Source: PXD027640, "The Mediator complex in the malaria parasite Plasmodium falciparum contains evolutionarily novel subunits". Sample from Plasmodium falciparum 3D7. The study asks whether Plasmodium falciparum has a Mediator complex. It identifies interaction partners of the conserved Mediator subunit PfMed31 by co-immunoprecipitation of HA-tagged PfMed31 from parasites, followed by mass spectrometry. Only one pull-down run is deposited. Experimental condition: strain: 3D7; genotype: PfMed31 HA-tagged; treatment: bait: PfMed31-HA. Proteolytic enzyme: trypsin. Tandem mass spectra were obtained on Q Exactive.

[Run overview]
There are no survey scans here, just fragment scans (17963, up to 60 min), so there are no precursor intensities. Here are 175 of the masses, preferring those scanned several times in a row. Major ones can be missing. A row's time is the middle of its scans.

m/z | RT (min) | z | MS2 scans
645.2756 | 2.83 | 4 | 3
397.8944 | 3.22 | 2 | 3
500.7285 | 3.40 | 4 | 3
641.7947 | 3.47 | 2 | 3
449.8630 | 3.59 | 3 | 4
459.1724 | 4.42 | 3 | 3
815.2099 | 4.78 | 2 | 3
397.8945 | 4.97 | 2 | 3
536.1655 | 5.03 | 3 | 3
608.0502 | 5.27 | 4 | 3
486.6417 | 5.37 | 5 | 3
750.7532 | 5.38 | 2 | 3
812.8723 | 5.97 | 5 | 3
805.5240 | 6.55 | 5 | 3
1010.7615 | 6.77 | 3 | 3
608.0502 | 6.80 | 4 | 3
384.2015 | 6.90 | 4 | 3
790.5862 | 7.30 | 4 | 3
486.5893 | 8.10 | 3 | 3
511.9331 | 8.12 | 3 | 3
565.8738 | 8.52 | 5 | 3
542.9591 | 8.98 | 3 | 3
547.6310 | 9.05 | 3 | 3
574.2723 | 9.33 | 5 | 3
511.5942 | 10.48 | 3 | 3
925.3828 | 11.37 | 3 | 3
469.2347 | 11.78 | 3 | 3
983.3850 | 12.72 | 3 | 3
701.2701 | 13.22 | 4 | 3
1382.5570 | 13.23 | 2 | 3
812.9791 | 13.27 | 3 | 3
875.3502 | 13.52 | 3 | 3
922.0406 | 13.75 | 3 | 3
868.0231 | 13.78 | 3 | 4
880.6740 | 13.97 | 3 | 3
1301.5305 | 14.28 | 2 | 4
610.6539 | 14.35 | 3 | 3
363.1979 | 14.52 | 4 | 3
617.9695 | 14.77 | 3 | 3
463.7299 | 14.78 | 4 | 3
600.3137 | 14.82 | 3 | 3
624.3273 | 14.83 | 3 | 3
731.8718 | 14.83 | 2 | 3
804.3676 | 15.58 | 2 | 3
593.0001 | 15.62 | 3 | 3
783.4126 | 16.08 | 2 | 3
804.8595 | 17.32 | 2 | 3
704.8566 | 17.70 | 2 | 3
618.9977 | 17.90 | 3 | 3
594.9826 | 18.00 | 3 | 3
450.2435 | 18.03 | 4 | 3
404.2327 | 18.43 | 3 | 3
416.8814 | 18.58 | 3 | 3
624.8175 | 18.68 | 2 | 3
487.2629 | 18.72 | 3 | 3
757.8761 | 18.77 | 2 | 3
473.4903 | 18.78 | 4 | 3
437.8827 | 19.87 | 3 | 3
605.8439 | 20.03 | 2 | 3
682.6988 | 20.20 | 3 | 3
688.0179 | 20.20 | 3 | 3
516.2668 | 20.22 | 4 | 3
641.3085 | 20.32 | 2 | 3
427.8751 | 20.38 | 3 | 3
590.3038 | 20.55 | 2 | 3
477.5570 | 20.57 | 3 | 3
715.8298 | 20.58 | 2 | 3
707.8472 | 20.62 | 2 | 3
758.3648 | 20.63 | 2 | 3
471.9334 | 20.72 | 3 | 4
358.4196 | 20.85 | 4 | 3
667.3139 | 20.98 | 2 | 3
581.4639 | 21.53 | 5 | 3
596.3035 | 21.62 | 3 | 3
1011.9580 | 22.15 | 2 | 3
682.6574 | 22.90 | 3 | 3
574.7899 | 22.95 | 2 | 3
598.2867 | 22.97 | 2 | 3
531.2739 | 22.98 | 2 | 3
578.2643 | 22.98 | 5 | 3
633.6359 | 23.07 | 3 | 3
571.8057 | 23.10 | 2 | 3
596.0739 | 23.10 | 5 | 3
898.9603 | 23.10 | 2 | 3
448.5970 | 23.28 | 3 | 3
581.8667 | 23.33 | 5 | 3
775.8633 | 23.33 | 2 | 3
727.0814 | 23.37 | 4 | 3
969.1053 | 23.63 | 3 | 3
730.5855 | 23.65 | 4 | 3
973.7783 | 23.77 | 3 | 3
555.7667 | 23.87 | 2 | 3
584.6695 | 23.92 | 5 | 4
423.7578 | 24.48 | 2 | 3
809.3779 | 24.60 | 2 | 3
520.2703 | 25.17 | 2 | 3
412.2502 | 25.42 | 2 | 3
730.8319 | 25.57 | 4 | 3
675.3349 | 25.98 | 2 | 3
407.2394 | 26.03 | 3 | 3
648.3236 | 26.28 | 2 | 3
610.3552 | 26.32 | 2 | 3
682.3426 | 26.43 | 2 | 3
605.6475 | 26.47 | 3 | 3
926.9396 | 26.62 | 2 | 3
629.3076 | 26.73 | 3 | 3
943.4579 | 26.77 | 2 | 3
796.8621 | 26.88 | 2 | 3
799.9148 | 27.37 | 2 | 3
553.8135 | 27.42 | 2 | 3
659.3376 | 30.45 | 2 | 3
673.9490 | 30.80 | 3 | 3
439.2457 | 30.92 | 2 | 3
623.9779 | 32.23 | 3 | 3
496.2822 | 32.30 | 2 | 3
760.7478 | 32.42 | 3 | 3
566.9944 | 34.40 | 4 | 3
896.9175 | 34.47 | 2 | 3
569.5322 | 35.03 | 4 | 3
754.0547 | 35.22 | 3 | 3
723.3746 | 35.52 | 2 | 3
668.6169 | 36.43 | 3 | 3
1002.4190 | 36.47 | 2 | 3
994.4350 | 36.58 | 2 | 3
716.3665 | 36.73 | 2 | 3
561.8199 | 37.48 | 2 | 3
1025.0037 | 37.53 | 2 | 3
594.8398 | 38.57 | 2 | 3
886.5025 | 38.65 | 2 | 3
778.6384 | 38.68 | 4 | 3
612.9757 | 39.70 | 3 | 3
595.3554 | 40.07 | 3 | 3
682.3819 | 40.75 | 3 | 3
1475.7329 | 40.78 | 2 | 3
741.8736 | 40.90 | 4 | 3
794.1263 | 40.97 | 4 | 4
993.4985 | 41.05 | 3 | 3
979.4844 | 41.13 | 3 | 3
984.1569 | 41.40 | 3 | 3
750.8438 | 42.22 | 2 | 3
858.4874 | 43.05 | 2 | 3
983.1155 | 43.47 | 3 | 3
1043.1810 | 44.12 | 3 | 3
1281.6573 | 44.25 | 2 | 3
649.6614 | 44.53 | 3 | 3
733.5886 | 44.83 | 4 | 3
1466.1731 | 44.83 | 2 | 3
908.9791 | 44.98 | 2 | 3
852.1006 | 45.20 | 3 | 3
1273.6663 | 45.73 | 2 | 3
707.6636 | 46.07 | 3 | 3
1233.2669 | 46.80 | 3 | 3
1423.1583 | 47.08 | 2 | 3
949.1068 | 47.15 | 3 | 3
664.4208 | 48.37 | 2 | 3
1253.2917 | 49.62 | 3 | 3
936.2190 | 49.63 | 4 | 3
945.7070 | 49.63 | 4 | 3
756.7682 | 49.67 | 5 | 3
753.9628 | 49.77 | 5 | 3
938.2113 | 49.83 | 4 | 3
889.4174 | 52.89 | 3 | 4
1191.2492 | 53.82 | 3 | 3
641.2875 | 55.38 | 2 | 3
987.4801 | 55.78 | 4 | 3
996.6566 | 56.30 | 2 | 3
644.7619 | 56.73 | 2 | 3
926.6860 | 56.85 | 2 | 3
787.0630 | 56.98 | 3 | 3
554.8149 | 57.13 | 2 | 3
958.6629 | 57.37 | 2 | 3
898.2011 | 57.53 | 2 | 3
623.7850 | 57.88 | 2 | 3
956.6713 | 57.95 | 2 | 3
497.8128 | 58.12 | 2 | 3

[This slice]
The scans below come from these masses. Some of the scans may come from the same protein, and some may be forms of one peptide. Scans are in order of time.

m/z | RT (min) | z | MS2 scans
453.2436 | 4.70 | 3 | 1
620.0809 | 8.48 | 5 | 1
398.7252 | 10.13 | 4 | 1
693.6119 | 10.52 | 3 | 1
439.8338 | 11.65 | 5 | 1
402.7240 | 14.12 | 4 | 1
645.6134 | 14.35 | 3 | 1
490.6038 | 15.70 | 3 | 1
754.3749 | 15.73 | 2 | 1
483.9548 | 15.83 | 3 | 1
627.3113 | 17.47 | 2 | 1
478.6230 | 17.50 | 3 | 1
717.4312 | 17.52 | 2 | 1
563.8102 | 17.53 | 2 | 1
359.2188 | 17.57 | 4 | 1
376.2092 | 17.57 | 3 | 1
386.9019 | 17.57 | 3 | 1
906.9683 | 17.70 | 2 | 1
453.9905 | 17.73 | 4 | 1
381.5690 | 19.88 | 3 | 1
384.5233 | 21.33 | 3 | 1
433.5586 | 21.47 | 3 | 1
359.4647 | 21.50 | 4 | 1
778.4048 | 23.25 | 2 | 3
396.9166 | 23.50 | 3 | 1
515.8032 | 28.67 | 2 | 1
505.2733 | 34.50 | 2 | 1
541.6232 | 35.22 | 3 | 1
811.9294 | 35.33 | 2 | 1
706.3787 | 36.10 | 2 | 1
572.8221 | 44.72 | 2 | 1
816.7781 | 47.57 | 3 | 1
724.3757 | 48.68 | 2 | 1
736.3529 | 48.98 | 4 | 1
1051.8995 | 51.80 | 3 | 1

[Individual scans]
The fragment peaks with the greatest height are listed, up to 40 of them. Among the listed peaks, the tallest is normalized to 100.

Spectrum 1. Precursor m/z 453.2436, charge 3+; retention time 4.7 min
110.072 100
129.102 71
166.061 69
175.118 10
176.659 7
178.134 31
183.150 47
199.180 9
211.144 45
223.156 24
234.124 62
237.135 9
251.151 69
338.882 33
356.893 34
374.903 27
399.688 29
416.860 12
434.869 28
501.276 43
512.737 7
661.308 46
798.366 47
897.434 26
Interpreted peaks:
- y1, 175.118
- y4, 501.276
- y5, 661.308
- y6, 798.366
- y6^2+, 399.688
- y7, 897.434
- b2, 251.151
- a2, 223.156
- internal PI-CO, 183.150
- internal PI, 211.144
- internal VH, 237.135
- imm. H, 110.072
Candidates, best first:
#1 LHPIVHC[Carbamidomethyl]PTQR [99%]

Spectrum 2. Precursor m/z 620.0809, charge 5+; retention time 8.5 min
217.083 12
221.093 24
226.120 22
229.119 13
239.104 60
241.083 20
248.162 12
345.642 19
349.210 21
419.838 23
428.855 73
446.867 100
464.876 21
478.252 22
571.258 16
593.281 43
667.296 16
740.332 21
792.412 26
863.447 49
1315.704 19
Interpreted peaks: none made
Candidates, best first: unassigned

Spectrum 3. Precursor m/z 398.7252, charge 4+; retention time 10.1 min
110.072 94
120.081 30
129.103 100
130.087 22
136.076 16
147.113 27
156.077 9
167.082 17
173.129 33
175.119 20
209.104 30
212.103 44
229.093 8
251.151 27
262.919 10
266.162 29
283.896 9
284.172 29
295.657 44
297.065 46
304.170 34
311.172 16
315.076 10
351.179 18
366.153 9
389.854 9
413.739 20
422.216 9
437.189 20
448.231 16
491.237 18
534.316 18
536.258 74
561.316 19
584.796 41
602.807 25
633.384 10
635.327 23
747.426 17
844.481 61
Interpreted peaks:
- y1, 147.113
- y2, 284.172
- y4, 534.316
- y5, 633.384
- y6, 747.426
- y7, 844.481
- b4, 422.216
- b5, 536.258
- b6, 635.327
- y1-H2O, 129.103
- y1-NH3, 130.087
- y2-H2O, 266.162
- internal PNV, 311.172
- internal NVH, 351.179
- internal HNN, 366.153
- internal AHNN, 437.189
- internal PNVH, 448.231
- internal PNVHL, 561.316
- imm. H, 110.072
Candidates, best first:
#1 VAHNNVLPNVHLHK [99%]

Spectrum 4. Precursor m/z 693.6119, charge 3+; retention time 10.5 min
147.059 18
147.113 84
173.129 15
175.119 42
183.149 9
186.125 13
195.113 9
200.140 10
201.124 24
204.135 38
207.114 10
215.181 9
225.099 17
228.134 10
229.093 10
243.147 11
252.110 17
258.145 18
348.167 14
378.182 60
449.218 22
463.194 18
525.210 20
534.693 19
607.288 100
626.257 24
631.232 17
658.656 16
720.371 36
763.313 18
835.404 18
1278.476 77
Interpreted peaks: none made
Candidates, best first: no reliable match

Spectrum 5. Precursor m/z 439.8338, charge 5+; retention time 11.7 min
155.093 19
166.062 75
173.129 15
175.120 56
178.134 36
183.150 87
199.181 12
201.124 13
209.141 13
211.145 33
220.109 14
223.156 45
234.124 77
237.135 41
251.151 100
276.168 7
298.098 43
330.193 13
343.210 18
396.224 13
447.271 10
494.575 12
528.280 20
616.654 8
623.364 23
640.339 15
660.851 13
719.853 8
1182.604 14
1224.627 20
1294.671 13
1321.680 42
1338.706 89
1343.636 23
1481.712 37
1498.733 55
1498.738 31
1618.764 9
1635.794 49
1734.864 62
Against scan 1, the neutral mass is about 837.42 Da heavier. The peaks in common include scan 1's b2 and y1. Moved by the same mass: scan 1's y4 to 1338.706 (y10 here), y5 to 1498.733 (y11 here), y6 to 1635.794 (y12 here), y7 to 1734.864 (y13 here).
Interpreted peaks:
- y1, 175.120
- y2, 276.168
- y10, 1338.706
- y11, 1498.733
- y12, 1635.794
- y13, 1734.864
- y14^3+, 616.654
- b2, 251.151
- b9^2+, 528.280
- y9-NH3, 1224.627
- y10-H2O^2+, 660.851
- y11-NH3, 1481.712
- y12-NH3, 1618.764
- b3-H2O, 330.193
- a2, 223.156
- internal PI-CO, 183.150
- internal VH-CO, 209.141
- internal PI, 211.145
- internal VH, 237.135
- internal HC[Carbamidomethyl], 298.098
- internal HPIV, 447.271
Candidates, best first:
#1 LHPIVHC[Carbamidomethyl]PTQRYNFRTR [99%]

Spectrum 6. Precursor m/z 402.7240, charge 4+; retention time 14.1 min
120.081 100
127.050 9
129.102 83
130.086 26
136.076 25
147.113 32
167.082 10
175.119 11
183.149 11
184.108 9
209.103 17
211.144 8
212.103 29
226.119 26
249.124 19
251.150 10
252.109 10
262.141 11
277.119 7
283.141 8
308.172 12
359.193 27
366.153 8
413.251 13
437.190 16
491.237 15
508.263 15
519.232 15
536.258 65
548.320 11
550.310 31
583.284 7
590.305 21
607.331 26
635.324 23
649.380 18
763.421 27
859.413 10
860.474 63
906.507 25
Compared with scan 3, this peptide measures about 16.00 Da heavier. Shared peaks include that scan's b5, b6 and y1. Moved by the same mass: that scan's y4 to 550.310, y5 to 649.380, y6 to 763.421, y7 to 860.474.
Interpreted peaks:
- y1, 147.113
- y3, 413.251
- y4, 550.310
- y4^3+, 184.108
- y5, 649.380
- y6, 763.421
- y7, 860.474
- b3, 308.172
- b5, 536.258
- b6, 635.324
- y1-H2O, 129.102
- y1-NH3, 130.086
- y2-NH3, 283.141
- b5-NH3, 519.232
- a5, 508.263
- a6, 607.331
- internal HNN, 366.153
- internal AHNN, 437.190
Candidates, best first:
#1 VAHNNVLPNVHLH[Oxidation]K [70%]

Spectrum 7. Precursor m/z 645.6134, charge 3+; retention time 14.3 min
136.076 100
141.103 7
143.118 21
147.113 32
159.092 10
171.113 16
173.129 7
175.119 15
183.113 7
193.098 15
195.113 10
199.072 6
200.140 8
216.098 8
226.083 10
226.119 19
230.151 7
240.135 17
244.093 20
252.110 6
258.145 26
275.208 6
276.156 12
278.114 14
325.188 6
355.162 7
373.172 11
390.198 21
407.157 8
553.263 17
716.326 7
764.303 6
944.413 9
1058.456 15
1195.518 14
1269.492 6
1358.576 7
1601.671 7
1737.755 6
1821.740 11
Interpreted peaks:
- y1, 147.113
- y2, 276.156
- y3, 390.198
- y4, 553.263
- y5, 716.326
- y7, 944.413
- y8, 1058.456
- y9, 1195.518
- y10, 1358.576
- y12, 1601.671
- y14, 1821.740
- b2, 171.113
- y2-H2O, 258.145
- y3-NH3, 373.172
- a2, 143.118
- internal NE-CO, 216.098
- internal NE-H2O, 226.083
- internal NE, 244.093
- internal HN, 252.110
- internal YN, 278.114
- internal YNE, 407.157
- imm. Y, 136.076
Candidates, best first:
#1 IGYNEYHNNNYYNEK [99%]

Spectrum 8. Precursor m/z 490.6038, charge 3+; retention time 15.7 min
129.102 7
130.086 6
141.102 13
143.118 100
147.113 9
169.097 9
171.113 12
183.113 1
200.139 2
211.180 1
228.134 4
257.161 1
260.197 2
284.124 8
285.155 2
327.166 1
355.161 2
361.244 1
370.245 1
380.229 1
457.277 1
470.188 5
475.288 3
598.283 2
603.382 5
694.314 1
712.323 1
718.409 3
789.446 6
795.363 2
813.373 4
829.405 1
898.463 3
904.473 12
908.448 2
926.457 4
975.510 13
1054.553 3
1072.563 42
Interpreted peaks:
- y1, 147.113
- y2, 260.197
- y3, 361.244
- y4, 475.288
- y5, 603.382
- y6, 718.409
- y7, 789.446
- y8, 904.473
- y9, 975.510
- y10, 1072.563
- b2, 171.113
- b3, 228.134
- b4, 285.155
- y1-H2O, 129.102
- y1-NH3, 130.086
- y4-H2O, 457.277
- y10-H2O, 1054.553
- b5-H2O, 380.229
- a2, 143.118
- a3, 200.139
- a4, 257.161
- internal PA-CO, 141.102
- internal PA, 169.097
- internal PAD, 284.124
- internal PADA, 355.161
- internal PADAD, 470.188
- internal PADADK, 598.283
Candidates, best first:
#1 GIGGIPADADKNTIK [99%]

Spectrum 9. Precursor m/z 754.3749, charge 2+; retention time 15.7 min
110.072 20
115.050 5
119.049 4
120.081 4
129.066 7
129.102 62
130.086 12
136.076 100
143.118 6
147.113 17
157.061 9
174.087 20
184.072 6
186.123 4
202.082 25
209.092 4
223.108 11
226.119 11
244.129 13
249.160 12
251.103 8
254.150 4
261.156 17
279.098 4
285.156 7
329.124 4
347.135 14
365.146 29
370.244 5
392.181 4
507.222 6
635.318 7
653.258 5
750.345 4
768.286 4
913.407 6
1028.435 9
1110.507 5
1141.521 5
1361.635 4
Interpreted peaks:
- y1, 147.113
- y10, 1110.507
- b4, 285.156
- b14, 1361.635
- y1-H2O, 129.102
- y1-NH3, 130.086
- a2, 143.118
Candidates, best first:
#1 GIGGIPADADKNTIK with a calcium ion in place of two protons (+37.947 Da) (unlocalised) [40%]

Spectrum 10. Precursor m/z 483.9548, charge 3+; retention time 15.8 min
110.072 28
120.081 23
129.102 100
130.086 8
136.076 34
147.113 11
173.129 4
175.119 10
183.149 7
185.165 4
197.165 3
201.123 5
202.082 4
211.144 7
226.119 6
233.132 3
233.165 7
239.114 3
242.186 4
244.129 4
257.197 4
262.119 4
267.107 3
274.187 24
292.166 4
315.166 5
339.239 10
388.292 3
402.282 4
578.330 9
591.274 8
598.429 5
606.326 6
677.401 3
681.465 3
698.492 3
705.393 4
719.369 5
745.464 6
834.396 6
Interpreted peaks:
- y1, 147.113
- y3, 388.292
- y5, 598.429
- y6, 745.464
- b2, 292.166
- b5, 606.326
- b6, 705.393
- y1-H2O, 129.102
- y1-NH3, 130.086
- y2-H2O, 257.197
- y6-CH4SO, 681.465
- a5, 578.330
- a6, 677.401
- internal NSL, 315.166
- internal PLK, 339.239
- imm. Y, 136.076
Candidates, best first:
#1 YKNSLVM[Oxidation]IPLKK [99%]

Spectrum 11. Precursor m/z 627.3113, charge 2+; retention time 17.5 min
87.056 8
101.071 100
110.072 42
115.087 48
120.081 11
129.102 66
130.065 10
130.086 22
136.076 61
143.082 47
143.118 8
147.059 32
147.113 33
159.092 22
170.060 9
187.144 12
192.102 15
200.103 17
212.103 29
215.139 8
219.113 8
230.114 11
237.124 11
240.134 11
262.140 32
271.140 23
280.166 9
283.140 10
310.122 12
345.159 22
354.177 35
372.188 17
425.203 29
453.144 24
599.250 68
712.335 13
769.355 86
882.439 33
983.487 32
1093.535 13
Interpreted peaks:
- y1, 147.113
- y2, 262.140
- y3, 425.203
- y4, 599.250
- y5, 712.335
- y6, 769.355
- y7, 882.439
- y8, 983.487
- b2, 143.082
- b3, 271.140
- b4, 372.188
- y1-H2O, 129.102
- y1-NH3, 130.086
- y9-H2O, 1093.535
- b4-H2O, 354.177
- a2, 115.087
- internal TI-CO, 187.144
- internal AQ, 200.103
- internal QT-H2O, 212.103
- internal TI, 215.139
- internal QT, 230.114
- internal GIC[Propionamide], 345.159
- internal C[Propionamide]YD, 453.144
- imm. Q, 101.071
- imm. Y, 136.076
Candidates, best first:
#1 AAQTIGIC[Propionamide]YDK [90%]

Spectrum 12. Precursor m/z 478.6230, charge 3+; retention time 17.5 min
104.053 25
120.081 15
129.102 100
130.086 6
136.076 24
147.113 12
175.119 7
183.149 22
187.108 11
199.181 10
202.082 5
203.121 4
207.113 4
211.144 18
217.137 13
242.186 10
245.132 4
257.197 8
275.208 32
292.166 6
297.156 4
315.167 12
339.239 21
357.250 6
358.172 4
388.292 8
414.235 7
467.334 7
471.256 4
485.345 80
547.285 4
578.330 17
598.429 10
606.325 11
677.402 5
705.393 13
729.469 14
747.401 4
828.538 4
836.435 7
Against scan 10, the neutral mass is about 16.00 Da lighter. The peaks in common include that scan's b2, b5, b6, y1, y3 and y5. Moved by the same mass: that scan's y6 to 729.469.
Interpreted peaks:
- y1, 147.113
- y2, 275.208
- y3, 388.292
- y4, 485.345
- y5, 598.429
- y6, 729.469
- y7, 828.538
- b2, 292.166
- b5, 606.325
- b6, 705.393
- b7, 836.435
- y1-H2O, 129.102
- y1-NH3, 130.086
- y2-H2O, 257.197
- y4-H2O, 467.334
- a5, 578.330
- a6, 677.402
- internal IP-CO, 183.149
- internal NS, 202.082
- internal IP, 211.144
- internal MI-CO, 217.137
- internal LK, 242.186
- internal MI, 245.132
- internal NSL-H2O, 297.156
- internal NSL, 315.167
- internal PLK, 339.239
- internal NSLV, 414.235
- imm. M, 104.053
- imm. Y, 136.076
Candidates, best first:
#1 YKNSLVMIPLKK [99%]

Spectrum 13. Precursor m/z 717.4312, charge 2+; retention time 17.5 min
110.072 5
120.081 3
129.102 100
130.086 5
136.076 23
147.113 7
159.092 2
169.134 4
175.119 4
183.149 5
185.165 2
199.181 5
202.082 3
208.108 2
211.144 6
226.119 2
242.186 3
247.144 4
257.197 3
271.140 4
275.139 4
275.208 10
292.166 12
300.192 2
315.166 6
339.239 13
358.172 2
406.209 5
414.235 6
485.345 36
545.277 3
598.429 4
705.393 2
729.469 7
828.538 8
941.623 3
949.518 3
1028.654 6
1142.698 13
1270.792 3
Same neutral mass as scan 12, in a different charge state and at about the same time. Shared peaks include that scan's b2, b6, y1, y2, y4, y5, y6 and y7.
Interpreted peaks:
- y1, 147.113
- y2, 275.208
- y4, 485.345
- y5, 598.429
- y6, 729.469
- y7, 828.538
- y8, 941.623
- y9, 1028.654
- y10, 1142.698
- y11, 1270.792
- b2, 292.166
- b3, 406.209
- b6, 705.393
- b8, 949.518
- y1-H2O, 129.102
- y1-NH3, 130.086
- y2-H2O, 257.197
- b2-NH3, 275.139
- internal IP-CO, 183.149
- internal NS, 202.082
- internal IP, 211.144
- internal LK, 242.186
- internal SLV, 300.192
- internal NSL, 315.166
- internal PLK, 339.239
- internal NSLV, 414.235
- imm. Y, 136.076
Candidates, best first:
#1 YKNSLVMIPLKK [99%]

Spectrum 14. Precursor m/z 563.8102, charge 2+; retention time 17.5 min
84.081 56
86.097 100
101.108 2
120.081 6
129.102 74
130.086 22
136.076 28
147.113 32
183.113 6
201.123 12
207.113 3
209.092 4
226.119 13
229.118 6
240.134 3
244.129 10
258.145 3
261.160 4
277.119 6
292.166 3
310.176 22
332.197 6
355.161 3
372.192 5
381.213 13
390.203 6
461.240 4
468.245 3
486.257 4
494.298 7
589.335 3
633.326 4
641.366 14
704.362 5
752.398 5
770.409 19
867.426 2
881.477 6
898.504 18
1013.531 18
Interpreted peaks:
- y1, 147.113
- y2, 310.176
- y3, 381.213
- y4, 494.298
- y5, 641.366
- y6, 770.409
- y7, 898.504
- y8, 1013.531
- b2, 229.118
- b4, 486.257
- b5, 633.326
- y1-H2O, 129.102
- y1-NH3, 130.086
- y2-H2O, 292.166
- y6-H2O, 752.398
- y7-NH3, 881.477
- b4-H2O, 468.245
- a2, 201.123
- internal KE-H2O, 240.134
- internal DK, 244.129
- internal KE, 258.145
- internal FL, 261.160
- internal EF, 277.119
- internal FLA, 332.197
- internal EFL-H2O, 372.192
- internal EFL, 390.203
- internal EFLA, 461.240
- imm. K-NH3, 84.081
- imm. L/I, 86.097
- imm. K, 101.108
- imm. F, 120.081
- imm. Y, 136.076
Candidates, best first:
#1 IDKEFLAYK [99%]

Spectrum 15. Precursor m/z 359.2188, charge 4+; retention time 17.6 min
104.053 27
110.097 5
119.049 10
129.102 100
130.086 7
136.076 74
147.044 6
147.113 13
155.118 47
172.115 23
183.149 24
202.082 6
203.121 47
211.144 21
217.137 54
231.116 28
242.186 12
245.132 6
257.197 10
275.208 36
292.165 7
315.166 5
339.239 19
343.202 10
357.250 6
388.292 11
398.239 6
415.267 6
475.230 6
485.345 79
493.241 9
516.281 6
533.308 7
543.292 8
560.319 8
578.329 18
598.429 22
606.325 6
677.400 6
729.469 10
Same neutral mass as scan 12, at another charge and at about the same time. Recurring here: that scan's b2, b5, y1, y2, y3, y4, y5 and y6.
Interpreted peaks:
- y1, 147.113
- y2, 275.208
- y3, 388.292
- y4, 485.345
- y5, 598.429
- y6, 729.469
- b2, 292.165
- b4, 493.241
- b5, 606.325
- y1-H2O, 129.102
- y1-NH3, 130.086
- y2-H2O, 257.197
- b4-H2O, 475.230
- a5, 578.329
- internal NSL, 315.166
- internal PLK, 339.239
- imm. M, 104.053
- imm. Y, 136.076
Candidates, best first:
#1 YKNSLVMIPLKK [99%]

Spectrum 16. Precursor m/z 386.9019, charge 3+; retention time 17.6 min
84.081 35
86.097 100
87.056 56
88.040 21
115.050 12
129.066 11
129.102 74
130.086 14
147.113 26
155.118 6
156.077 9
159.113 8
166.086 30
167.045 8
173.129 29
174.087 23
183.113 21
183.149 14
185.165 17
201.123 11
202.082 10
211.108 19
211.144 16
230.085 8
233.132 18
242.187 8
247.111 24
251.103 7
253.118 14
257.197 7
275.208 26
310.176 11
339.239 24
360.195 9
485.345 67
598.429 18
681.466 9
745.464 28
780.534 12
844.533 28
Against scan 10, this peptide measures about 291.16 Da lighter. Recurring here: that scan's y1, y5 and y6.
Interpreted peaks:
- y1, 147.113
- y2, 275.208
- y4, 485.345
- y5, 598.429
- y6, 745.464
- y7, 844.533
- b2, 202.082
- y1-H2O, 129.102
- y1-NH3, 130.086
- y2-H2O, 257.197
- y6-CH4SO, 681.466
- y7-CH4SO, 780.534
- a1, 87.056
- a2, 174.087
- internal SL-CO, 173.129
- internal SL-H2O, 183.113
- internal IP-CO, 183.149
- internal SL, 201.123
- internal IP, 211.144
- internal LK, 242.187
- internal VM[Oxidation], 247.111
- internal PLK, 339.239
- internal LVM[Oxidation], 360.195
- imm. K-NH3, 84.081
- imm. L/I, 86.097
Candidates, best first:
#1 NSLVM[Oxidation]IPLKK [99%]

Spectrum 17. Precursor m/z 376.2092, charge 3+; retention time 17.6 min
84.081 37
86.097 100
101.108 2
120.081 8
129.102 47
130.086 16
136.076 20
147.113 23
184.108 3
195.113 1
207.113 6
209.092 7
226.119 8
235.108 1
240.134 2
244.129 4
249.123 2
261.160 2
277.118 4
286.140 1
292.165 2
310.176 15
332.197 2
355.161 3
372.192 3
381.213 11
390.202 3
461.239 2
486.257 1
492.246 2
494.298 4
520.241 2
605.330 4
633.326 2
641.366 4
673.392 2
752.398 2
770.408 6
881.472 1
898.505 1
The same neutral mass as scan 14, at another charge and at about the same time. Recurring here: that scan's b5, y1, y2, y3, y4, y5, y6 and y7.
Interpreted peaks:
- y1, 147.113
- y2, 310.176
- y3, 381.213
- y4, 494.298
- y5, 641.366
- y6, 770.408
- y7, 898.505
- b4, 486.257
- b5, 633.326
- y1-H2O, 129.102
- y1-NH3, 130.086
- y2-H2O, 292.165
- y6-H2O, 752.398
- y7-NH3, 881.472
- a5, 605.330
- internal AY-CO, 207.113
- internal AY, 235.108
- internal DK, 244.129
- internal EF-CO, 249.123
- internal FL, 261.160
- internal EF, 277.118
- internal FLA, 332.197
- internal EFL-H2O, 372.192
- internal EFL, 390.202
- internal EFLA, 461.239
- internal DKEF, 520.241
- imm. K-NH3, 84.081
- imm. L/I, 86.097
- imm. K, 101.108
- imm. F, 120.081
- imm. Y, 136.076
Candidates, best first:
#1 IDKEFLAYK [99%]

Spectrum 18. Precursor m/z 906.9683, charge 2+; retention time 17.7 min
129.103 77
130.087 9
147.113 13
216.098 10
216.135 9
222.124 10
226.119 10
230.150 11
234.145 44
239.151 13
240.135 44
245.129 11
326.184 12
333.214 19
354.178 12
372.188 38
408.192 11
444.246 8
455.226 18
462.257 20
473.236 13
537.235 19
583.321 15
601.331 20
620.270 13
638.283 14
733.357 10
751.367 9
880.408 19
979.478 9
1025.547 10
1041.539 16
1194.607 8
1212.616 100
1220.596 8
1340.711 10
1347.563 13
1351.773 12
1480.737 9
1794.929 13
Interpreted peaks:
- y1, 147.113
- y2, 234.145
- y3, 333.214
- y4, 462.257
- y10, 1212.616
- y11, 1340.711
- b3, 372.188
- b4, 473.236
- b5, 601.331
- b12, 1480.737
- y1-H2O, 129.103
- y1-NH3, 130.087
- y2-H2O, 216.135
- y4-H2O, 444.246
- y10-H2O, 1194.607
- b2-H2O, 240.135
- b3-H2O, 354.178
- b4-H2O, 455.226
- b5-H2O, 583.321
- b10-H2O, 1220.596
- a2, 230.150
- internal NT, 216.098
- internal PF, 245.129
- internal PFY, 408.192
- internal PFYE, 537.235
- internal PFYET, 638.283
- internal PFYETI, 751.367
Candidates, best first:
#1 EKNTKPFYETIEVSK [99%]

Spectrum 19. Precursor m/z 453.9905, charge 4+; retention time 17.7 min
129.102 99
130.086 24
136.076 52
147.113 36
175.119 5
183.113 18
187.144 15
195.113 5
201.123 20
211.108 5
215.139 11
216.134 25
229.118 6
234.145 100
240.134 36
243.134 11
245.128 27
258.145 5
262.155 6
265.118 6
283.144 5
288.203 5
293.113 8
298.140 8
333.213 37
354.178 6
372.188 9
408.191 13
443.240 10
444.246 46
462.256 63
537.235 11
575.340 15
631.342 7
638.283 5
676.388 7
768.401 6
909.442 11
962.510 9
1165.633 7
The same neutral mass as scan 18, in a different charge state and at about the same time. The peaks in common include that scan's b3, y1, y2, y3 and y4.
Interpreted peaks:
- y1, 147.113
- y2, 234.145
- y3, 333.213
- y4, 462.256
- y5, 575.340
- y6, 676.388
- b2, 258.145
- b3, 372.188
- y1-H2O, 129.102
- y1-NH3, 130.086
- y2-H2O, 216.134
- y4-H2O, 444.246
- b2-H2O, 240.134
- b3-H2O, 354.178
- internal TI-CO, 187.144
- internal EV-CO, 201.123
- internal EV-H2O, 211.108
- internal TI, 215.139
- internal EV, 229.118
- internal IE, 243.134
- internal PF, 245.128
- internal YE-CO, 265.118
- internal YE, 293.113
- internal PFY, 408.191
- internal PFYE, 537.235
- internal PFYET, 638.283
- imm. Y, 136.076
Candidates, best first:
#1 EKNTKPFYETIEVSK [99%]

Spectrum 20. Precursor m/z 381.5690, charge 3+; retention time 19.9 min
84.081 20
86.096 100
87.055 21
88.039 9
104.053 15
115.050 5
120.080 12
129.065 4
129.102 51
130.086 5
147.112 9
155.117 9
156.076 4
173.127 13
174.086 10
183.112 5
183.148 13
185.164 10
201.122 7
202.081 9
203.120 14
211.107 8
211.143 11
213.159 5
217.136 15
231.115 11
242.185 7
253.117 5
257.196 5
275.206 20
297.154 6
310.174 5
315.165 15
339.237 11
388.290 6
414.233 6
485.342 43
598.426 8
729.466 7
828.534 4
Relative to scan 16, the neutral mass is about 16.00 Da lighter. The peaks in common include scan 16's b2, y1, y2, y4 and y5. Moved by the same mass: scan 16's y6 to 729.466, y7 to 828.534.
Interpreted peaks:
- y1, 147.112
- y2, 275.206
- y3, 388.290
- y4, 485.342
- y5, 598.426
- y6, 729.466
- y7, 828.534
- b2, 202.081
- b3, 315.165
- b4, 414.233
- y1-H2O, 129.102
- y1-NH3, 130.086
- y2-H2O, 257.196
- b3-H2O, 297.154
- a1, 87.055
- a2, 174.086
- internal SL-CO, 173.127
- internal SL-H2O, 183.112
- internal IP-CO, 183.148
- internal LV-CO, 185.164
- internal SL, 201.122
- internal VM-CO, 203.120
- internal IP, 211.143
- internal LV, 213.159
- internal VM, 231.115
- internal LK, 242.185
- internal PLK, 339.237
- imm. K-NH3, 84.081
- imm. L/I, 86.096
- imm. M, 104.053
Candidates, best first:
#1 NSLVMIPLKK [99%]

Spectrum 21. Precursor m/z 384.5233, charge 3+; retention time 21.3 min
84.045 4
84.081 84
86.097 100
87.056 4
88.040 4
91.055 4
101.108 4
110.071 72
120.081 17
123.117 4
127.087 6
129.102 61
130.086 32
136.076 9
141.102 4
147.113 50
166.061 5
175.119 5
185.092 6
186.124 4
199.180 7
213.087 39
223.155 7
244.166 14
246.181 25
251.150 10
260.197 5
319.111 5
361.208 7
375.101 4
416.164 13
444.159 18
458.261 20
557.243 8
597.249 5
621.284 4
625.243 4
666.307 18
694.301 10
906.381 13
Interpreted peaks:
- y1, 147.113
- y2, 246.181
- b2^2+, 129.102
- b3^2+, 186.124
- y1-NH3, 130.086
- a1, 101.108
- imm. K-NH3, 84.081
- imm. N, 87.056
Candidates, best first:
#1 KKNNNC[Carbamidomethyl]M[Oxidation]VK [90%]

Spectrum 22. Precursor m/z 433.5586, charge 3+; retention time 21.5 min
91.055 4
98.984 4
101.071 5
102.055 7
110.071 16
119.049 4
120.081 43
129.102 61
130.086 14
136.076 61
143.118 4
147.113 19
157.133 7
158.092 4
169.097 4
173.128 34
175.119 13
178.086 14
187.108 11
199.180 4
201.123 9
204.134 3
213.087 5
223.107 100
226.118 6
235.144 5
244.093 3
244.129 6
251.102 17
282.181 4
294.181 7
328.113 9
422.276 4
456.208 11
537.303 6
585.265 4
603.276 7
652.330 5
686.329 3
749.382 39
Interpreted peaks:
- y1, 147.113
- y2, 294.181
- y3, 422.276
- y4, 537.303
- y5, 652.330
- y6, 749.382
- b2, 251.102
- y1-H2O, 129.102
- y1-NH3, 130.086
- a2, 223.107
- internal VS-H2O, 169.097
- internal SI-CO, 173.128
- internal VS, 187.108
- internal SI, 201.123
- internal PD, 213.087
- internal DK, 244.129
- internal PDD, 328.113
- internal PDDK, 456.208
- internal PDDKF, 603.276
- imm. F, 120.081
- imm. Y, 136.076
Candidates, best first:
#1 SYVSIPDDKFK [99%]

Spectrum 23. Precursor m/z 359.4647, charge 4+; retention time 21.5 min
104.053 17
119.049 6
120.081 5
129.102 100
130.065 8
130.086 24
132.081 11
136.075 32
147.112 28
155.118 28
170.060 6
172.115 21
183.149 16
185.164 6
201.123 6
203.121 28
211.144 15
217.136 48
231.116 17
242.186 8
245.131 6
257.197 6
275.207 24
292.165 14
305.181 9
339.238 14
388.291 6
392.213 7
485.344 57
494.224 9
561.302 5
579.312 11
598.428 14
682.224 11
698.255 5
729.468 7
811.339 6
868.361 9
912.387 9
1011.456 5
Compared with scan 13, this peptide measures about 0.98 Da heavier. Shared peaks include that scan's b2, y1, y2, y4, y5 and y6.
Interpreted peaks:
- y1, 147.112
- y2, 275.207
- y3, 388.291
- y4, 485.344
- y5, 598.428
- y6, 729.468
- b2, 292.165
- b4, 494.224
- y1-H2O, 129.102
- y1-NH3, 130.086
- y2-H2O, 257.197
- internal PLK, 339.238
- imm. M, 104.053
- imm. Y, 136.075
Candidates, best first:
#1 YKN[Deamidated]SLVMIPLKK [95%]

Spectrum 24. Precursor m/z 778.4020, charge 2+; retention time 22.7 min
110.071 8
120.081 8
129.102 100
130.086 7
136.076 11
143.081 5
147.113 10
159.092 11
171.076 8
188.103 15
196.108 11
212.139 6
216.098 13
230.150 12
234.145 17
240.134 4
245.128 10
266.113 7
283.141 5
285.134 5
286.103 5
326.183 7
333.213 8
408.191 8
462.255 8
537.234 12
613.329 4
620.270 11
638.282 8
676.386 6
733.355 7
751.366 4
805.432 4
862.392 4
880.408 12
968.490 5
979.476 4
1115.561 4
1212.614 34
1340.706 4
Compared with scan 18, this peptide measures about 257.13 Da lighter. Recurring here: that scan's y1, y2, y3, y4, y10 and y11. Shifted by that mass: that scan's b4 to 216.098 (b2 here).
Interpreted peaks:
- y1, 147.113
- y2, 234.145
- y3, 333.213
- y4, 462.255
- y6, 676.386
- y7, 805.432
- y8, 968.490
- y9, 1115.561
- y10, 1212.614
- y11, 1340.706
- b2, 216.098
- y1-H2O, 129.102
- y1-NH3, 130.086
- b3-H2O, 326.183
- a2, 188.103
- internal TK-H2O, 212.139
- internal TK, 230.150
- internal PF, 245.128
- internal PFY, 408.191
- internal PFYE, 537.234
- internal PFYET, 638.282
- internal PFYETI, 751.366
- imm. F, 120.081
- imm. Y, 136.076
Candidates, best first:
#1 NTKPFYETIEVSK [99%]

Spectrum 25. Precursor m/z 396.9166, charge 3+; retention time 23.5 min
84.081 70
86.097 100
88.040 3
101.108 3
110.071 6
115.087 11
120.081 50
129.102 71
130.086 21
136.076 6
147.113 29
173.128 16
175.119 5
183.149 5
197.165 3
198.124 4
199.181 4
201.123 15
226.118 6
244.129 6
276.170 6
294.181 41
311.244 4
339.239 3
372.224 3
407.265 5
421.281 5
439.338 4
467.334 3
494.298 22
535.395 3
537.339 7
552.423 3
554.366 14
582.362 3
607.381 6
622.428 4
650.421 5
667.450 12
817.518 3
Interpreted peaks:
- y1, 147.113
- y2, 294.181
- y3, 407.265
- y4, 494.298
- y5, 607.381
- y7, 817.518
- b2, 244.129
- b3, 372.224
- b5, 582.362
- y1-H2O, 129.102
- y1-NH3, 130.086
- y2-H2O, 276.170
- b2-H2O, 226.118
- a1, 88.040
- a5, 554.366
- internal LS-CO, 173.128
- internal LS, 201.123
- internal KPL, 339.239
- internal KKPL, 467.334
- imm. K-NH3, 84.081
- imm. L/I, 86.097
- imm. K, 101.108
- imm. F, 120.081
Candidates, best first:
#1 N[Deamidated]KKPLLSIFK [98%]

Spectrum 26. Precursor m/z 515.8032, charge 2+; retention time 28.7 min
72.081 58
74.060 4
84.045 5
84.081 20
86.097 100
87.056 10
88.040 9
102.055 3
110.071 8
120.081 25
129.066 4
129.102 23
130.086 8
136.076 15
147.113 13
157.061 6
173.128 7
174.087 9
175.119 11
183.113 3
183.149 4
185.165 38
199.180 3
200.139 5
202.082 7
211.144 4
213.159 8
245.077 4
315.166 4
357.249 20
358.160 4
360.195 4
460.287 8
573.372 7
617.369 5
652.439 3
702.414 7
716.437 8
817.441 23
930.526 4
Compared with scan 16, the neutral mass is about 128.09 Da lighter. Shared peaks include that scan's b2 and y1. Moved by the same mass: that scan's y4 to 357.249 (y3 here), y6 to 617.369 (y5 here), y7 to 716.437 (y6 here).
Interpreted peaks:
- y1, 147.113
- y3, 357.249
- y5, 617.369
- y6, 716.437
- b2, 202.082
- b3, 315.166
- y1-H2O, 129.102
- y1-NH3, 130.086
- y6-CH4SO, 652.439
- a1, 87.056
- a2, 174.087
- internal IP-CO, 183.149
- internal LV-CO, 185.165
- internal IP, 211.144
- internal LV, 213.159
- internal LVM[Oxidation], 360.195
- imm. V, 72.081
- imm. K-NH3, 84.081
- imm. L/I, 86.097
Candidates, best first:
#1 NSLVM[Oxidation]IPLK [99%]

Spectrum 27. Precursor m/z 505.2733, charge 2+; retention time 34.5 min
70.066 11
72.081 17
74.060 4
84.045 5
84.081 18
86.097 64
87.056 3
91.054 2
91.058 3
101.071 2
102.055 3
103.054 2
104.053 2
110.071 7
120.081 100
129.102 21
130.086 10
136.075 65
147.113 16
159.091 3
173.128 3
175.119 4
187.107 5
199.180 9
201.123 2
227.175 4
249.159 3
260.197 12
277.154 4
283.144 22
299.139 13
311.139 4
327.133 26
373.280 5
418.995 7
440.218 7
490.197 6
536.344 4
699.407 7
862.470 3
Interpreted peaks:
- y1, 147.113
- y2, 260.197
- y3, 373.280
- y4, 536.344
- y5, 699.407
- y6, 862.470
- b2, 311.139
- y1-H2O, 129.102
- y1-NH3, 130.086
- a2, 283.144
- internal II-CO, 199.180
- internal II, 227.175
- internal YI-CO, 249.159
- internal YI, 277.154
- internal YY-CO, 299.139
- internal YY, 327.133
- internal YYI, 440.218
- internal YYY, 490.197
- imm. K-NH3, 84.081
- imm. L/I, 86.097
- imm. F, 120.081
- imm. Y, 136.075
Candidates, best first:
#1 FYYYIIK [99%]

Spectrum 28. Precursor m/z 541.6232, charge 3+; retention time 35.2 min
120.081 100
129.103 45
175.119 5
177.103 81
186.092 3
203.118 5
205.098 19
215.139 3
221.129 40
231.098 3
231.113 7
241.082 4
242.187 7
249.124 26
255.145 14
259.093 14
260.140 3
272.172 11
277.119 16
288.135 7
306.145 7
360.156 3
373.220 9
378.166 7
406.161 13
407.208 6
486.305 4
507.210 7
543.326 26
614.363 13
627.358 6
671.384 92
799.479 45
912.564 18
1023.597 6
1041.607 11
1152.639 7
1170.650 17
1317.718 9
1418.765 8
Interpreted peaks:
- y1, 175.119
- y2, 272.172
- y3, 373.220
- y4, 486.305
- y5, 543.326
- y6, 614.363
- y7, 671.384
- y8, 799.479
- y9, 912.564
- y10, 1041.607
- y11, 1170.650
- y12, 1317.718
- y13, 1418.765
- b2, 205.098
- b3, 306.145
- y2-NH3, 255.145
- y10-H2O, 1023.597
- y11-H2O, 1152.639
- b3-H2O, 288.135
- a2, 177.103
- internal LT, 215.139
- internal FT-CO, 221.129
- internal EE-CO, 231.098
- internal FT-H2O, 231.113
- internal EE-H2O, 241.082
- internal LK, 242.187
- internal FT, 249.124
- internal EE, 259.093
- internal FE, 277.119
- internal TFE-H2O, 360.156
- internal TFE, 378.166
- internal FEE, 406.161
- internal TFEE, 507.210
- imm. F, 120.081
Candidates, best first:
#1 GFTFEELKGAGLTPR [99%]

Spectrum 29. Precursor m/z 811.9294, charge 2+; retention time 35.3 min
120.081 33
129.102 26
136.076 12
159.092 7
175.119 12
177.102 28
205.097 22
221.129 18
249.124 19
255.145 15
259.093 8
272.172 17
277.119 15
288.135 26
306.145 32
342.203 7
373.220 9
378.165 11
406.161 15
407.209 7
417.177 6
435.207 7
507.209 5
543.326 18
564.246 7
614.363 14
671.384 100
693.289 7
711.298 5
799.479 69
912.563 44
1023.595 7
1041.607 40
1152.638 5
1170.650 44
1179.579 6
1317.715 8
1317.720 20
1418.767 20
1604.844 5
Same neutral mass as scan 28, in a different charge state and at about the same time. Shared peaks include that scan's y6, y7, y8, y9, y10, y11, y12 and y13.
Interpreted peaks:
- y1, 175.119
- y2, 272.172
- y3, 373.220
- y5, 543.326
- y6, 614.363
- y7, 671.384
- y8, 799.479
- y9, 912.563
- y10, 1041.607
- y11, 1170.650
- y12, 1317.715
- y13, 1418.767
- b2, 205.097
- b3, 306.145
- b6, 711.298
- y2-NH3, 255.145
- y10-H2O, 1023.595
- y11-H2O, 1152.638
- b3-H2O, 288.135
- b4-H2O, 435.207
- b5-H2O, 564.246
- b6-H2O, 693.289
- a2, 177.102
- internal FT-CO, 221.129
- internal FT, 249.124
- internal EE, 259.093
- internal FE, 277.119
- internal TFE, 378.165
- internal FEE, 406.161
- internal TFEE, 507.209
- imm. F, 120.081
Candidates, best first:
#1 GFTFEELKGAGLTPR [99%]

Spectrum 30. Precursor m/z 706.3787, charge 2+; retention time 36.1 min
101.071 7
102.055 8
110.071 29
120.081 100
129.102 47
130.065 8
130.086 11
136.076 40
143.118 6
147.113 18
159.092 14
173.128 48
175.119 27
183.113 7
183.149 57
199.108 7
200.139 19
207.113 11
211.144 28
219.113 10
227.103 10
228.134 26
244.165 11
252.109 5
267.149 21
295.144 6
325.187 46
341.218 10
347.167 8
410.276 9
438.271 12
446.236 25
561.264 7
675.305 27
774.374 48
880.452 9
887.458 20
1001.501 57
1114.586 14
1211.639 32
Interpreted peaks:
- y1, 175.119
- y3, 347.167
- y4, 446.236
- y5, 561.264
- y6, 675.305
- y7, 774.374
- y8, 887.458
- y9, 1001.501
- y10, 1114.586
- y11, 1211.639
- b2-H2O, 183.113
- a2, 173.128
- internal PLN, 325.187
- internal LNI, 341.218
- internal IPLN, 438.271
Candidates, best first:
#1 SIPLNIVNDVGDR [99%]

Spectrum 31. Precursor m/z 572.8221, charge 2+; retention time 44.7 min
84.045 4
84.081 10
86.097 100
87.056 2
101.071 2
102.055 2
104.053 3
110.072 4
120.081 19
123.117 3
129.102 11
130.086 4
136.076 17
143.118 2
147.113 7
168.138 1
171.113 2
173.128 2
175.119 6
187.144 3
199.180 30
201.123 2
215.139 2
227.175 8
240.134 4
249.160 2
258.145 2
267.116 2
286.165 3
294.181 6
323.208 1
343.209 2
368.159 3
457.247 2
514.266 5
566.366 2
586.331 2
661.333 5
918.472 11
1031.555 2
Interpreted peaks:
- y1, 147.113
- y2, 294.181
- y3, 457.247
- y4, 514.266
- y5, 661.333
- y8, 918.472
- y9, 1031.555
- b2, 227.175
- y1-H2O, 129.102
- y1-NH3, 130.086
- a2, 199.180
- internal LG-CO, 143.118
- internal LG, 171.113
- internal SI-CO, 173.128
- internal SI, 201.123
- internal LGS-H2O, 240.134
- internal LGS, 258.145
- internal FGY, 368.159
- imm. K-NH3, 84.081
- imm. L/I, 86.097
- imm. F, 120.081
- imm. Y, 136.076
Candidates, best first:
#1 LLGSIFGYFK [99%]

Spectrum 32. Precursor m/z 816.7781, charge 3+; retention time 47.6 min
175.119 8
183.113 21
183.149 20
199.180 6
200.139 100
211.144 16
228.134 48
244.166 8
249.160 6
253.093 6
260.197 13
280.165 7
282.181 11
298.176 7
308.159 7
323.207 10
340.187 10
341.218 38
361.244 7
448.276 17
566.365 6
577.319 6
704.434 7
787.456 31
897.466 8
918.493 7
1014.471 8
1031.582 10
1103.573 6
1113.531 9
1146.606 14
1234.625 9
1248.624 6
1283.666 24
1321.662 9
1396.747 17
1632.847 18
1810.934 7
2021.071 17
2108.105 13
Interpreted peaks:
- y2, 260.197
- y3, 361.244
- y4, 448.276
- y5, 577.319
- y7, 787.456
- y8, 918.493
- y9, 1031.582
- y10, 1146.606
- y11, 1283.666
- y12, 1396.747
- y16, 1810.934
- y18, 2021.071
- y19, 2108.105
- b2, 228.134
- b3, 341.218
- y16-NH3^2+, 897.466
- b3-H2O, 323.207
- a2, 200.139
- internal PL-CO, 183.149
- internal PL, 211.144
- internal HD, 253.093
- internal LSP-H2O, 280.165
- internal LSP, 298.176
- internal PLE, 340.187
Candidates, best first:
#1 NLLSPLSNNVIHDLMPLESTLK [99%]

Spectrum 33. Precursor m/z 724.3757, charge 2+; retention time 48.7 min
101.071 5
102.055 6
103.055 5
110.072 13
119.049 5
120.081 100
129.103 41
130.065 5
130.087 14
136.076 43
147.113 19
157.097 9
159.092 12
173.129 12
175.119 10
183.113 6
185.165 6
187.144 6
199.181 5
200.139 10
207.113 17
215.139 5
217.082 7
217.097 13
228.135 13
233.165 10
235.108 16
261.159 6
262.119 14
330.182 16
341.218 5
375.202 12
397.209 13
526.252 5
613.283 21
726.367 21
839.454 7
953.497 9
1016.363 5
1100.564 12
Interpreted peaks:
- y1, 147.113
- y3, 397.209
- y4, 526.252
- y5, 613.283
- y6, 726.367
- y7, 839.454
- y8, 953.497
- y9, 1100.564
- b2, 235.108
- y1-H2O, 129.103
- y1-NH3, 130.087
- b2-H2O, 217.097
- b3-H2O, 330.182
- a2, 207.113
- internal NI-CO, 200.139
- internal SE, 217.082
- internal NI, 228.135
- internal IF-CO, 233.165
- internal IF, 261.159
- internal FN, 262.119
- internal NII, 341.218
- internal IFN, 375.202
- imm. E, 102.055
- imm. F, 120.081
- imm. Y, 136.076
Candidates, best first:
#1 FSIFNIISEYSK [99%]

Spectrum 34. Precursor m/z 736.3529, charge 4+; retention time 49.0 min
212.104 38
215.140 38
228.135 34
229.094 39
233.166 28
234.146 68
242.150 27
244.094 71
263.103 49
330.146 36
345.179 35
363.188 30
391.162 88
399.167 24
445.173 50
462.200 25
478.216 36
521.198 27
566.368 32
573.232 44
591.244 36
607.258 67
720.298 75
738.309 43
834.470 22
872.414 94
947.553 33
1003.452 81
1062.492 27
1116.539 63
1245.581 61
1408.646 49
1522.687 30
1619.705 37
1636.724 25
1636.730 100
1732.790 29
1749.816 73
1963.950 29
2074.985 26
Interpreted peaks:
- y2, 234.146
- y3, 363.188
- y4, 478.216
- y5, 607.258
- y7, 872.414
- y8, 1003.452
- y9, 1116.539
- y10, 1245.581
- y11, 1408.646
- y12, 1522.687
- y13, 1636.724
- y14, 1749.816
- y16, 1963.950
- b5, 591.244
- b6, 738.309
- y3-H2O, 345.179
- y13-NH3, 1619.705
- y14-NH3, 1732.790
- y17-NH3, 2074.985
- b3-H2O, 330.146
- b4-H2O, 445.173
- b5-H2O, 573.232
- b6-H2O, 720.298
- b9-H2O, 1062.492
- internal TL, 215.140
- internal LN, 228.135
- internal NN, 229.094
- internal LQ, 242.150
- internal DQ, 244.094
- internal FD, 263.103
- internal FDQ, 391.162
- internal AFDQ, 462.200
- internal NNYE, 521.198
Candidates, best first:
#1 EAFDQFLQTLLNNYEIMHKEDESK [99%]

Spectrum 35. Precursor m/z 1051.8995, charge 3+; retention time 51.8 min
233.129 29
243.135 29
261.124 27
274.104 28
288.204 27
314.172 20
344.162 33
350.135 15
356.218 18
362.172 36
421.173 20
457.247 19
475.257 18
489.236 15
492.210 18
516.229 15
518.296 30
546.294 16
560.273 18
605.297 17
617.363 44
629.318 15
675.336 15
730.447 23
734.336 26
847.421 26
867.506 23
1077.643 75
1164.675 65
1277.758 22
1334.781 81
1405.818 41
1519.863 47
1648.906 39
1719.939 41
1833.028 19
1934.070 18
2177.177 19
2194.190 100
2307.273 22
Interpreted peaks:
- y2, 288.204
- y4, 518.296
- y5, 617.363
- y6, 730.447
- y7, 867.506
- y9, 1077.643
- y10, 1164.675
- y11, 1277.758
- y12, 1334.781
- y13, 1405.818
- y14, 1519.863
- y15, 1648.906
- y16, 1719.939
- y17, 1833.028
- y18, 1934.070
- y20, 2194.190
- y21, 2307.273
- b4, 421.173
- b5, 492.210
- b6, 605.297
- b7, 734.336
- b8, 847.421
- y20-NH3, 2177.177
- internal PY-CO, 233.129
- internal LE, 243.135
- internal PY, 261.124
- internal SDA, 274.104
- internal ALE, 314.172
- internal PYT-H2O, 344.162
- internal FSD, 350.135
- internal LEL, 356.218
- internal PYT, 362.172
- internal IPYT, 475.257
- internal PYTLA, 546.294
- internal PYTLAE, 675.336
Candidates, best first:
#1 AFSDALELIPYTLAENAGLSPLHIVTELR [99%]

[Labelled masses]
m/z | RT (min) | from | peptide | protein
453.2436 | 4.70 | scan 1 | LHPIVHC[Carbamidomethyl]PTQR | 60S ribosomal protein L13 (Q8IAX6)
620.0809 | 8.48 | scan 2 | not assigned | -
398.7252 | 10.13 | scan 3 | VAHNNVLPNVHLHK | 60S ribosomal protein L13 (Q8IAX6)
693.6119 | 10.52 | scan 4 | not assigned | -
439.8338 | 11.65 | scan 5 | LHPIVHC[Carbamidomethyl]PTQRYNFRTR | 60S ribosomal protein L13 (Q8IAX6)
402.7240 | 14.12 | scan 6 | VAHNNVLPNVHLH[Oxidation]K (uncertain) | 60S ribosomal protein L13 (Q8IAX6), if the peptide is right
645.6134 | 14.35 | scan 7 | IGYNEYHNNNYYNEK | CLP1 P-loop domain-containing protein, putative (O77314)
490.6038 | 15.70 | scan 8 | GIGGIPADADKNTIK | 60S ribosomal protein L13 (Q8IAX6)
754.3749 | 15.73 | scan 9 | GIGGIPADADKNTIK + a calcium ion in place of two protons (+37.947 Da) (site open) (only a guess) | 60S ribosomal protein L13 (Q8IAX6), if the peptide is right
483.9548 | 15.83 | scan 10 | YKNSLVM[Oxidation]IPLKK | 60S ribosomal protein L13 (Q8IAX6)
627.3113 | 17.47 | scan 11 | AAQTIGIC[Propionamide]YDK | 60S ribosomal protein L13 (Q8IAX6)
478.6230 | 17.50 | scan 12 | YKNSLVMIPLKK | 60S ribosomal protein L13 (Q8IAX6)
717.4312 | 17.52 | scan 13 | YKNSLVMIPLKK | 60S ribosomal protein L13 (Q8IAX6)
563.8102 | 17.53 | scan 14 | IDKEFLAYK | 60S ribosomal protein L13 (Q8IAX6)
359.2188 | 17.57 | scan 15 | YKNSLVMIPLKK | 60S ribosomal protein L13 (Q8IAX6)
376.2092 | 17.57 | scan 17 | IDKEFLAYK | 60S ribosomal protein L13 (Q8IAX6)
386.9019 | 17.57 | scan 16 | NSLVM[Oxidation]IPLKK | 60S ribosomal protein L13 (Q8IAX6)
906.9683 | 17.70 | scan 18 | EKNTKPFYETIEVSK | 60S ribosomal protein L13 (Q8IAX6)
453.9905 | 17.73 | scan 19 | EKNTKPFYETIEVSK | 60S ribosomal protein L13 (Q8IAX6)
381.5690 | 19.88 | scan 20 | NSLVMIPLKK | 60S ribosomal protein L13 (Q8IAX6)
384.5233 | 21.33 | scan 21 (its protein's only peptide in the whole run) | KKNNNC[Carbamidomethyl]M[Oxidation]VK | Uncharacterized protein (C0H493) (rests on one peptide)
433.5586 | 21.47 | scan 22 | SYVSIPDDKFK | FP3
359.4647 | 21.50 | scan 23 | YKN[Deamidated]SLVMIPLKK | 60S ribosomal protein L13 (Q8IAX6)
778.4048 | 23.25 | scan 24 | NTKPFYETIEVSK | 60S ribosomal protein L13 (Q8IAX6)
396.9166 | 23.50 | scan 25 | N[Deamidated]KKPLLSIFK | 60S ribosomal protein L13 (Q8IAX6)
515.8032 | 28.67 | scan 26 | NSLVM[Oxidation]IPLK | 60S ribosomal protein L13 (Q8IAX6)
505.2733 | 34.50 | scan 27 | FYYYIIK | FP3
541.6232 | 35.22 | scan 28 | GFTFEELKGAGLTPR | 60S ribosomal protein L13 (Q8IAX6)
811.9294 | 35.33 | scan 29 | GFTFEELKGAGLTPR | 60S ribosomal protein L13 (Q8IAX6)
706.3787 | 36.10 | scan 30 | SIPLNIVNDVGDR | CLP1 P-loop domain-containing protein, putative (O77314)
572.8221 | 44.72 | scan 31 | LLGSIFGYFK | Parasite-infected erythrocyte surface protein (Q8I488)
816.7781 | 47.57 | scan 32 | NLLSPLSNNVIHDLMPLESTLK | CLP1 P-loop domain-containing protein, putative (O77314)
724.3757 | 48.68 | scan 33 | FSIFNIISEYSK | CLP1 P-loop domain-containing protein, putative (O77314)
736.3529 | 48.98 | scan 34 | EAFDQFLQTLLNNYEIMHKEDESK | Parasite-infected erythrocyte surface protein (Q8I488)
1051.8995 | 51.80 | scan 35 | AFSDALELIPYTLAENAGLSPLHIVTELR | T-complex protein 1 subunit delta (C0H5I7)

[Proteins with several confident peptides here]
- Scans 1, 3, 5, 8, 10, 11, 12, 13, 14, 15, 16, 17, 18, 19, 20, 23, 24, 25, 26, 28 and 29: 13 peptides of 60S ribosomal protein L13 (PF3D7_0814000, Q8IAX6). These scans cover residues 2-15, 53-69, 73-98, 118-129, 135-149, 153-162 and 164-187 of its 215 residues. Scans 6 and 9 may belong here too.
- Scans 7, 30, 32 and 33: 4 peptides of CLP1 P-loop domain-containing protein, putative (PF3D7_0303100, O77314). These scans cover residues 732-743, 968-982 and 1125-1159 of its 1441 residues.
- Scans 22 and 27: 2 peptides of Falcipain-3 (FP3, Q8IIL0). These scans cover residues 378-388 and 448-454 of its 492 residues.
- Scans 31 and 34: 2 peptides of Parasite-infected erythrocyte surface protein (PF3D7_0501200, Q8I488). These scans cover residues 115-138 and 310-319 of its 408 residues.